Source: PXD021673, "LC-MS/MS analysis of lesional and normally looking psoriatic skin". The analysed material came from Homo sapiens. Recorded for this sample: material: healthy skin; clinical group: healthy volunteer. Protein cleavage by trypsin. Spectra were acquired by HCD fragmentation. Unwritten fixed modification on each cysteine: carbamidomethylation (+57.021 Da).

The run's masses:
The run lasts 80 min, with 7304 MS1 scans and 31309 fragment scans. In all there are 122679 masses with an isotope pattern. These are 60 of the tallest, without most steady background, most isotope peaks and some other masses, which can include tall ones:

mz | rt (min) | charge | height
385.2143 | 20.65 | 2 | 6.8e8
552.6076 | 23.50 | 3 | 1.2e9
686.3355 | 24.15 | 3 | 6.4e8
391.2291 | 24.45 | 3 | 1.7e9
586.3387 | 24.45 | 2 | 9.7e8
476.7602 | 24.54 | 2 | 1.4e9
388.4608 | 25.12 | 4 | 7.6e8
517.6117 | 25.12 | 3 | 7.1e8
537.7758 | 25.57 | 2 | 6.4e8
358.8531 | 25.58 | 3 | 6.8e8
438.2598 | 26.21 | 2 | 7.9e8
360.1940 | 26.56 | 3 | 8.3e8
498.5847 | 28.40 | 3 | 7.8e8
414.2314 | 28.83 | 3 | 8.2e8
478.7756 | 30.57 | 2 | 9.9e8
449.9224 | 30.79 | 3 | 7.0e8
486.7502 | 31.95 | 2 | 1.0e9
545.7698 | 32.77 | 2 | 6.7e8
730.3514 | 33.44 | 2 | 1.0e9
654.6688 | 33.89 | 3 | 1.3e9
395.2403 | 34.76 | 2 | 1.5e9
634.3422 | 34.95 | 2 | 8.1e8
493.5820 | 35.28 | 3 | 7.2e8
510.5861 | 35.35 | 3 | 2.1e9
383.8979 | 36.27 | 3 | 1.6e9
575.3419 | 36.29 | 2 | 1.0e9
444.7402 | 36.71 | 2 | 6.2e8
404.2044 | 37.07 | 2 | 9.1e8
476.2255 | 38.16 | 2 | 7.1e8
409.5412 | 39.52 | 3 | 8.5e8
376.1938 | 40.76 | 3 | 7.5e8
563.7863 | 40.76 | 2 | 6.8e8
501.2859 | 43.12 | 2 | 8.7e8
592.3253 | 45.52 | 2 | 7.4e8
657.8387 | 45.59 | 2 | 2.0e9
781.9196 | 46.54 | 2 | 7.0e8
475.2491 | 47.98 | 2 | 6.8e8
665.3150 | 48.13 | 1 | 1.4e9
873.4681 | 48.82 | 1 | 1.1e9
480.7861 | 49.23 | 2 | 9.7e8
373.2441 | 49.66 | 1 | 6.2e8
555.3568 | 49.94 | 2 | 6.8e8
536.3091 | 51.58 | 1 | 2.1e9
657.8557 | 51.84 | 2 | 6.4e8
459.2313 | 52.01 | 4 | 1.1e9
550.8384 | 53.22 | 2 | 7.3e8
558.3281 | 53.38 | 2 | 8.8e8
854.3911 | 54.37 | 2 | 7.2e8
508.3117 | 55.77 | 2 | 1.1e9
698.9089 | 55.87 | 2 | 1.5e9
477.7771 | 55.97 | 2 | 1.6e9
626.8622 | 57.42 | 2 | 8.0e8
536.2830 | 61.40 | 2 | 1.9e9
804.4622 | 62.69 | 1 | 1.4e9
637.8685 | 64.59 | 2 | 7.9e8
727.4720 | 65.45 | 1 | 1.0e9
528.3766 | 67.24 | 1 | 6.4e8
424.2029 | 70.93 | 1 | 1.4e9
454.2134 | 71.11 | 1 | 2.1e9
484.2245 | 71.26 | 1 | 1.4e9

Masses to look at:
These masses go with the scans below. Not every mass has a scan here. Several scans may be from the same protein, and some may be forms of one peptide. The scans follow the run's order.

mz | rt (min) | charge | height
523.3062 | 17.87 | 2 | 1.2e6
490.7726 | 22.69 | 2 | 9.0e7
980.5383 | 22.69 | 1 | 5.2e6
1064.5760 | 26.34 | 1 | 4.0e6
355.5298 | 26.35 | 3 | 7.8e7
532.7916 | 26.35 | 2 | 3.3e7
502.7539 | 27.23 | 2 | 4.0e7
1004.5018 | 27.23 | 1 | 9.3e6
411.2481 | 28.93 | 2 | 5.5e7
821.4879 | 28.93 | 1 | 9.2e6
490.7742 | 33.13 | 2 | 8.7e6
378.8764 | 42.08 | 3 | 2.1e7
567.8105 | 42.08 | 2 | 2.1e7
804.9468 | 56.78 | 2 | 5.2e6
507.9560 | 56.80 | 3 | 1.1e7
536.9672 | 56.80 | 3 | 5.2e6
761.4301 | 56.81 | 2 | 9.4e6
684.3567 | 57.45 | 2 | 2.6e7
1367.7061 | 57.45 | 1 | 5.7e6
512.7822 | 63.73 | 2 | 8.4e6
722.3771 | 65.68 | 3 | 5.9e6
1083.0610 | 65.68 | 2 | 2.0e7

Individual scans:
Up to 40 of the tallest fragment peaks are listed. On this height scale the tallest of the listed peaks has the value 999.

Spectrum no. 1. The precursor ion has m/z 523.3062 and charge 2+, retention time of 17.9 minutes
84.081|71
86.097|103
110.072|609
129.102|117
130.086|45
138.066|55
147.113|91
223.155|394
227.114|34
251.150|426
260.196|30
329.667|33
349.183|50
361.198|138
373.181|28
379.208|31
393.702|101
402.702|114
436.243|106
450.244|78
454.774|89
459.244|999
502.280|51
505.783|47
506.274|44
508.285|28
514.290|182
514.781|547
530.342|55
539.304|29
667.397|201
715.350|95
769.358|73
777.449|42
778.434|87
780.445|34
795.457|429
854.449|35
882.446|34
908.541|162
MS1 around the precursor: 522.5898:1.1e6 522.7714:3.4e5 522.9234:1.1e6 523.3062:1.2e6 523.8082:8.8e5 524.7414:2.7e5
Putative peptide: HLQHNRLK (prob. 0.99)
From: Lumican (LUM, P51884)
Peak annotations:
immonium K-NH3 84.081
immonium L/I 86.097
immonium H 110.072
y(1)-H2O 129.102
y(1)-NH3 130.086
y(1) 147.113
a(2) 223.155
b(2) 251.150
y(2) 260.196
b(3)-H2O 361.198
b(3) 379.208
y(7)^2 454.774
y(4) 530.342
y(5) 667.397
y(6)-NH3 778.434
y(6) 795.457
y(7) 908.541

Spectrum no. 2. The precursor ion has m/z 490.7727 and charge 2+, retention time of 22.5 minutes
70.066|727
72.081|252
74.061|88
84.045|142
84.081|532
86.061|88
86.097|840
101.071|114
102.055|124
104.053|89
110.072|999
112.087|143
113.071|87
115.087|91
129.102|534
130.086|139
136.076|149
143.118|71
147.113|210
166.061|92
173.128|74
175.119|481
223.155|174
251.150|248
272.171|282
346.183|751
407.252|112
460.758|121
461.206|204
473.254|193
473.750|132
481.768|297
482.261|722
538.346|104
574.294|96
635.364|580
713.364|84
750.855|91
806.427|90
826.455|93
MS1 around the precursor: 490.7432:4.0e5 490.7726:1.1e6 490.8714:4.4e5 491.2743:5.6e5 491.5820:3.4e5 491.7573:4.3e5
Putative peptide: HLRLDGNR (prob. 0.99)
From: Lumican (LUM, P51884)
Peak annotations:
immonium L/I 86.097
immonium H 110.072
immonium R-NH3 112.087
y(1) 175.119
a(2) 223.155
b(2) 251.150
y(3) 346.183
b(3) 407.252
y(4) 461.206
precursor-H2O^2 481.768
precursor-NH3^2 482.261
y(5) 574.294
b(5) 635.364
y(6)-NH3 713.364
b(7) 806.427
y(7)-NH3 826.455

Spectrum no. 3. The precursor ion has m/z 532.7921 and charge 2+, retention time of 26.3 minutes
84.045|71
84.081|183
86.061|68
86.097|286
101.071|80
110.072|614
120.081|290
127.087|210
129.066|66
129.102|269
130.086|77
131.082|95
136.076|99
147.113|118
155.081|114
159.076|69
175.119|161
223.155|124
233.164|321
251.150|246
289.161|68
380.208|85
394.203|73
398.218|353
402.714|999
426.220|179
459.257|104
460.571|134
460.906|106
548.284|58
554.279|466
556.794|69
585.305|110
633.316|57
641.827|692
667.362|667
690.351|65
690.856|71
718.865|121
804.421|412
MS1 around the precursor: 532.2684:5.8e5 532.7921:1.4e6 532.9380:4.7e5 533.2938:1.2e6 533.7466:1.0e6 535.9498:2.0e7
Putative peptide: FIHLQHNR (prob. 0.99)
From: Lumican (LUM, P51884)
Peak annotations:
immonium Q-NH3 84.045
immonium L/I 86.097
immonium Q 101.071
immonium H 110.072
immonium F 120.081
y(1) 175.119
int. IH-CO 223.155
a(2) 233.164
int. IH 251.150
y(2) 289.161
b(3)-H2O 380.208
y(6)-NH3^2 394.203
b(3) 398.218
y(6)^2 402.714
y(3) 426.220
y(7)^2 459.257
y(4) 554.279
y(5) 667.362
y(6) 804.421

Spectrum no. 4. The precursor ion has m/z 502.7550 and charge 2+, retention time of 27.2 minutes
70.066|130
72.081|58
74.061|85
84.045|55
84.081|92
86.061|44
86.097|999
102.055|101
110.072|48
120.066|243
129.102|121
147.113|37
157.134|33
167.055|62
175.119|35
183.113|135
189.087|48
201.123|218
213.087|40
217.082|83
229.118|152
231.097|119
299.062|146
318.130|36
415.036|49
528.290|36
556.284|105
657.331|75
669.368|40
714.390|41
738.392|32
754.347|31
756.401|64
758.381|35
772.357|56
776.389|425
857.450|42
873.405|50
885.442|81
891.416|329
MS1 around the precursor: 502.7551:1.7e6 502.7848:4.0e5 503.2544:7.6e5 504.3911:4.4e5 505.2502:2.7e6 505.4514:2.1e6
Putative peptide: LDGNRISET (prob. 0.99)
From: Lumican (LUM, P51884)
Peak annotations:
immonium T 74.061
immonium E-H2O 84.045
immonium L/I 86.097
y(1)-H2O 102.055
y(1) 120.066
int. SE-CO 189.087
a(2) 201.123
int. SE 217.082
b(2) 229.118
y(2)-H2O 231.097
y(3)-H2O 318.130
a(5) 528.290
b(5) 556.284
b(6) 669.368
b(7)-H2O 738.392
b(7) 756.401
y(7)-H2O 758.381
y(7) 776.389
a(8) 857.450
y(8)-H2O 873.405
b(8) 885.442
y(8) 891.416

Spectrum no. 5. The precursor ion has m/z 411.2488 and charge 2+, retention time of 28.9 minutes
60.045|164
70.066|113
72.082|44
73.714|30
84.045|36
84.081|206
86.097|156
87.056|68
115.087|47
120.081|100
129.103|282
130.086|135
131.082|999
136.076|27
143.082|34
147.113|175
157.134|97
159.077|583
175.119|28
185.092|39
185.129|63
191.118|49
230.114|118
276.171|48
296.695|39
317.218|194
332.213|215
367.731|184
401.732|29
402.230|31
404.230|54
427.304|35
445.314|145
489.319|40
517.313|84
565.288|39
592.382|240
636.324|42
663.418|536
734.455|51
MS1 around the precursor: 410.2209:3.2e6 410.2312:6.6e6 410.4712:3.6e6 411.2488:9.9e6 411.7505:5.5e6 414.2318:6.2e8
Putative peptide: SAAFKGLK (prob. 0.99)
From: Lumican (LUM, P51884)
Peak annotations:
a(1) 60.045
immonium K-NH3 84.081
immonium L/I 86.097
int. AA-CO 115.087
immonium F 120.081
y(1)-H2O 129.103
y(1)-NH3 130.086
a(2) 131.082
int. AA 143.082
y(1) 147.113
b(2) 159.077
b(3) 230.114
int. FK 276.171
y(5)^2 296.695
y(3) 317.218
y(6)^2 332.213
y(7)^2 367.731
int. AFKG 404.230
y(4)-H2O 427.304
y(4) 445.314
y(5) 592.382
y(6) 663.418
y(7) 734.455

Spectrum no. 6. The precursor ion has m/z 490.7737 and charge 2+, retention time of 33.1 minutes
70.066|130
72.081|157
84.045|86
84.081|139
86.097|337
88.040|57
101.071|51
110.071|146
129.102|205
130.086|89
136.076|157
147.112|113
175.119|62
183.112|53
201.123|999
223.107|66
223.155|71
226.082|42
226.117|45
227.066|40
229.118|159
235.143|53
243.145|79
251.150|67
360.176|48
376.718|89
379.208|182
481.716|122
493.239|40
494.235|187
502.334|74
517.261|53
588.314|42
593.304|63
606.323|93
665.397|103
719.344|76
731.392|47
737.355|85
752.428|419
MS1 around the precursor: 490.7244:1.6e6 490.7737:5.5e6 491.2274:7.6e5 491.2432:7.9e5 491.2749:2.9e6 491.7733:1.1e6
Putative peptide: DLSYNKLK (prob. 0.98)
From: Lumican (LUM, P51884)
Peak annotations:
immonium K-NH3 84.081
immonium L/I 86.097
a(1) 88.040
y(1)-H2O 129.102
y(1)-NH3 130.086
immonium Y 136.076
y(1) 147.112
a(2) 201.123
b(2) 229.118
int. NK 243.145
y(6)^2 376.718
int. SYNK 493.239
y(4) 502.334
y(5) 665.397
y(6) 752.428

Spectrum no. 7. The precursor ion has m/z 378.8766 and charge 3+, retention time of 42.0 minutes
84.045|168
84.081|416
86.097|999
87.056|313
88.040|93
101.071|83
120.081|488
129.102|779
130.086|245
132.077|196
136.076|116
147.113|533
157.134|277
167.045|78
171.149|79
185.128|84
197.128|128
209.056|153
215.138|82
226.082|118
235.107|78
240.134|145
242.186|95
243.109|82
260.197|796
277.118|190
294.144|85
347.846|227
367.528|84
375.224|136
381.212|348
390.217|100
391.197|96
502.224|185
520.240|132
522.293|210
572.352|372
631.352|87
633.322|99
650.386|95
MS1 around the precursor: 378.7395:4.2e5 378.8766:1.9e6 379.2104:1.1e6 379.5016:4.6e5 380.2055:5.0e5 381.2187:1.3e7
Putative peptide: NQLEKFDIK (prob. 0.99)
From: Lumican (LUM, P51884)
Peak annotations:
immonium E-H2O 84.045
immonium K-NH3 84.081
immonium L/I 86.097
a(1) 87.056
immonium D 88.040
immonium Q 101.071
immonium F 120.081
y(1)-H2O 129.102
y(1)-NH3 130.086
y(1) 147.113
b(2)-NH3 226.082
y(2)-H2O 242.186
b(2) 243.109
y(2) 260.197
y(3) 375.224
y(6)-H2O^2 381.212
y(6)^2 390.217
int. KFD 391.197
int. EKFD 520.240
y(4) 522.293
y(5) 650.386

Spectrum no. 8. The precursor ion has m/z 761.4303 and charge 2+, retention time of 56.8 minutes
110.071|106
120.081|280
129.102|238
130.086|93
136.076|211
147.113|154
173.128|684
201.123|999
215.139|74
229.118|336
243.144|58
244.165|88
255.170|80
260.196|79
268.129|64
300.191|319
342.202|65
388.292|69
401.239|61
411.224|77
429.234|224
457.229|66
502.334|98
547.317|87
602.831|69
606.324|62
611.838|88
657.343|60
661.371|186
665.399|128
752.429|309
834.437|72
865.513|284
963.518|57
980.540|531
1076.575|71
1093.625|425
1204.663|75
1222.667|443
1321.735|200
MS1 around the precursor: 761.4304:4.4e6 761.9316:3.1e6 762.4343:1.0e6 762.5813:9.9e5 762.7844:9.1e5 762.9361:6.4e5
Against scan 6, the neutral mass is about 541.31 Da heavier. The peaks in common include that scan's y(1), y(4), y(5) and y(6).
Putative peptide: SLVELDLSYNKLK (prob. 0.99)
From: Lumican (LUM, P51884)
Peak annotations:
y(1)-H2O 129.102
y(1)-NH3 130.086
immonium Y 136.076
y(1) 147.113
a(2) 173.128
b(2) 201.123
int. VE 229.118
int. NK 243.144
y(2) 260.196
b(3) 300.191
int. LVE 342.202
y(3) 388.292
a(4) 401.239
b(4)-H2O 411.224
b(4) 429.234
int. VELD 457.229
y(4) 502.334
y(9)^2 547.317
y(10)-H2O^2 602.831
y(10)^2 611.838
b(6) 657.343
y(11)^2 661.371
y(5) 665.399
y(6) 752.429
y(7) 865.513
y(8)-NH3 963.518
y(8) 980.540
y(9) 1093.625
y(10)-H2O 1204.663
y(10) 1222.667
y(11) 1321.735

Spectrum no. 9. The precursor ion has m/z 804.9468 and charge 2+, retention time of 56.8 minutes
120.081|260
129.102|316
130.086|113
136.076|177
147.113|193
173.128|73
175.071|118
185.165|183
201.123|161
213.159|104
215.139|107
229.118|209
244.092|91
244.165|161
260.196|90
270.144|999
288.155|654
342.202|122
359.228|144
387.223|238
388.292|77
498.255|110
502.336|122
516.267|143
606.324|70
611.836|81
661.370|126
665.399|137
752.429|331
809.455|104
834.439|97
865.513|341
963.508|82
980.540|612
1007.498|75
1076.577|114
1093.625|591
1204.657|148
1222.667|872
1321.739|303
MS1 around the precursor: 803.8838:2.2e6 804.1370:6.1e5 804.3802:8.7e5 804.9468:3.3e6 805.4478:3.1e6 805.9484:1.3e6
Relative to scan 8, the neutral mass is about 87.03 Da heavier. The peaks in common include that scan's y(6), y(7), y(8), y(9), y(10), y(10)^2, y(11) and y(11)^2. Shifted by that mass: that scan's b(2) to 288.155 (b(3) here), b(3) to 387.223 (b(4) here), b(4) to 516.267 (b(5) here).
Putative peptide: SSLVELDLSYNKLK (prob. 0.99)
From: Lumican (LUM, P51884)
Peak annotations:
y(1)-H2O 129.102
y(1)-NH3 130.086
immonium Y 136.076
y(1) 147.113
int. SL-CO 173.128
b(2) 175.071
int. LV-CO 185.165
int. SL 201.123
int. LV 213.159
int. VE 229.118
y(2) 260.196
b(3)-H2O 270.144
b(3) 288.155
int. LVE 342.202
a(4) 359.228
b(4) 387.223
y(3) 388.292
b(5)-H2O 498.255
y(4) 502.336
b(5) 516.267
y(10)^2 611.836
y(11)^2 661.370
y(5) 665.399
y(6) 752.429
y(7) 865.513
y(8)-NH3 963.508
y(8) 980.540
y(9) 1093.625
y(10)-H2O 1204.657
y(10) 1222.667
y(11) 1321.739

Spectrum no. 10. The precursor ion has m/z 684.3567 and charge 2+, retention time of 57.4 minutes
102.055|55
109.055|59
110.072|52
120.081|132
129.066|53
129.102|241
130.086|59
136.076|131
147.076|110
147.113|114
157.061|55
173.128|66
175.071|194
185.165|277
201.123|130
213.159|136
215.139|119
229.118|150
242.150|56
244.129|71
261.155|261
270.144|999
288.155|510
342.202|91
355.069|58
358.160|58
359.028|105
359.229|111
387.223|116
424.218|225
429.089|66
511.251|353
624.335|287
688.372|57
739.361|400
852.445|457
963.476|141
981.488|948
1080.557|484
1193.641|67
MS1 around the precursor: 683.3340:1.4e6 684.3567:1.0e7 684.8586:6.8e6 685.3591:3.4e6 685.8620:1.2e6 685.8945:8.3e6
Compared with scan 9, the neutral mass is about 241.18 Da lighter. The peaks in common include that scan's b(2), b(3), b(4) and y(1). Moved by the same mass: scan 9's y(4) to 261.155 (y(2) here), y(5) to 424.218 (y(3) here), y(6) to 511.251 (y(4) here), y(7) to 624.335 (y(5) here), y(8) to 739.361 (y(6) here).
Putative peptide: SSLVELDLSYNK (prob. 0.99)
From: Lumican (LUM, P51884)
Peak annotations:
immonium E 102.055
y(1)-H2O 129.102
y(1)-NH3 130.086
immonium Y 136.076
a(2) 147.076
y(1) 147.113
b(2)-H2O 157.061
int. SL-CO 173.128
b(2) 175.071
int. LV-CO 185.165
int. SL 201.123
int. LV 213.159
int. VE 229.118
y(2)-NH3 244.129
y(2) 261.155
b(3)-H2O 270.144
b(3) 288.155
int. LVE 342.202
int. ELD 358.160
a(4) 359.229
b(4) 387.223
y(3) 424.218
y(4) 511.251
y(5) 624.335
y(6) 739.361
y(7) 852.445
y(8)-H2O 963.476
y(8) 981.488
y(9) 1080.557
y(10) 1193.641

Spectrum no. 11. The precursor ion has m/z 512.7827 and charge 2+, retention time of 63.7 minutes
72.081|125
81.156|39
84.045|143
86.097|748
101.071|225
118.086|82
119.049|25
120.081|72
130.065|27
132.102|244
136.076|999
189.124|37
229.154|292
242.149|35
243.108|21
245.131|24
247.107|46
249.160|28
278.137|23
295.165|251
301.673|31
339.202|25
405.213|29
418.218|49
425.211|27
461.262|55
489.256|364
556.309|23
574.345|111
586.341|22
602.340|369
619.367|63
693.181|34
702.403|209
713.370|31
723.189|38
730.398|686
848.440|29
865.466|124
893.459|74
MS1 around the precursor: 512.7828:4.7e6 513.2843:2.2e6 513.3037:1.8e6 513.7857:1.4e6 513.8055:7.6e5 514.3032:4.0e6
Putative peptide: RFNALQYL (prob. 0.98)
From: Lumican (LUM, P51884)
Peak annotations:
immonium Q-NH3 84.045
immonium L/I 86.097
immonium Q 101.071
immonium F 120.081
y(1) 132.102
immonium Y 136.076
int. LQ 242.149
b(4)^2 245.131
y(2) 295.165
b(5)^2 301.673
y(3)-H2O 405.213
b(3) 418.218
a(4) 461.262
b(4) 489.256
a(5) 574.345
b(5) 602.340
a(6) 702.403
b(6)-NH3 713.370
b(6) 730.398
a(7) 865.466
b(7) 893.459

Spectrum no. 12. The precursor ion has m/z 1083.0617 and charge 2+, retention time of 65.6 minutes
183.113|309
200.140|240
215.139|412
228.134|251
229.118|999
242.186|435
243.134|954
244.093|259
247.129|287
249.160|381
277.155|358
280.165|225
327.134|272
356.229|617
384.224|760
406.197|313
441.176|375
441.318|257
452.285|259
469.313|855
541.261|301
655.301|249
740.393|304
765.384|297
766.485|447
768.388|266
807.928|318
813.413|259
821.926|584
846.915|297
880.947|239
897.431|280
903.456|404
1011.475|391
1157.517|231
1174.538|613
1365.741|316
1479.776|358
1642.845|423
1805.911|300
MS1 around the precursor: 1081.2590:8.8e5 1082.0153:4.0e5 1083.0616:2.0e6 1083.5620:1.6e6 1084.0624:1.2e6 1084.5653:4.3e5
Putative peptide: LKNIPTVNENLENYYLEV (prob. 0.99)
From: Lumican (LUM, P51884)
Peak annotations:
int. NI-CO 200.140
int. LE-CO 215.139
int. NI 228.134
y(2)-H2O 229.118
b(2) 242.186
int. LE 243.134
int. NE 244.093
y(2) 247.129
int. YL-CO 249.160
int. YL 277.155
int. YY 327.134
b(3) 356.229
int. YLE 406.197
int. NYY 441.176
a(4) 441.318
b(4)-NH3 452.285
b(4) 469.313
int. PTVNE 541.261
int. PTVNEN 655.301
b(13)^2 740.393
b(7) 766.485
b(14)-NH3^2 813.413
b(14)^2 821.926
b(15)^2 903.456
b(12) 1365.741
b(13) 1479.776
b(14) 1642.845
b(15) 1805.911

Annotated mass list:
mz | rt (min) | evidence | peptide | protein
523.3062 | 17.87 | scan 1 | HLQHNRLK | LUM
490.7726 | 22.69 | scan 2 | HLRLDGNR | LUM
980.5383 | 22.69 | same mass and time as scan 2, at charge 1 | HLRLDGNR | LUM
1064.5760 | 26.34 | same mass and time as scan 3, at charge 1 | FIHLQHNR | LUM
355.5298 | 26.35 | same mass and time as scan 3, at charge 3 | FIHLQHNR | LUM
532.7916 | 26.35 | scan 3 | FIHLQHNR | LUM
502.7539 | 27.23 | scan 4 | LDGNRISET | LUM
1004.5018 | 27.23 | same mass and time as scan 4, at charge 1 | LDGNRISET | LUM
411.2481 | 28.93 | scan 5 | SAAFKGLK | LUM
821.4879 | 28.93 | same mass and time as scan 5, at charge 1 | SAAFKGLK | LUM
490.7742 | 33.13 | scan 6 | DLSYNKLK | LUM
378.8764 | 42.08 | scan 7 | NQLEKFDIK | LUM
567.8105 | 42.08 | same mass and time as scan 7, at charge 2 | NQLEKFDIK | LUM
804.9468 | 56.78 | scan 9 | SSLVELDLSYNKLK | LUM
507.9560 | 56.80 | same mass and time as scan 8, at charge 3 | SLVELDLSYNKLK | LUM
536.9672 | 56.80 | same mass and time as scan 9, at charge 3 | SSLVELDLSYNKLK | LUM
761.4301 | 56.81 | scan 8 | SLVELDLSYNKLK | LUM
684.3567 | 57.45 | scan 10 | SSLVELDLSYNK | LUM
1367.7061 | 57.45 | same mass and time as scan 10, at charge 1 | SSLVELDLSYNK | LUM
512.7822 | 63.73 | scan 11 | RFNALQYL | LUM
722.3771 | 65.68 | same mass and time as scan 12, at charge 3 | LKNIPTVNENLENYYLEV | LUM
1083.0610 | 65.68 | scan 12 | LKNIPTVNENLENYYLEV | LUM

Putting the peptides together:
- Scans 1, 2, 3, 4, 5, 6, 7, 8, 9, 10, 11 and 12: 12 peptides of Lumican (LUM, P51884). These scans cover residues 163-172, 177-184, 227-234, 254-292 and 308-319 of its 338 residues.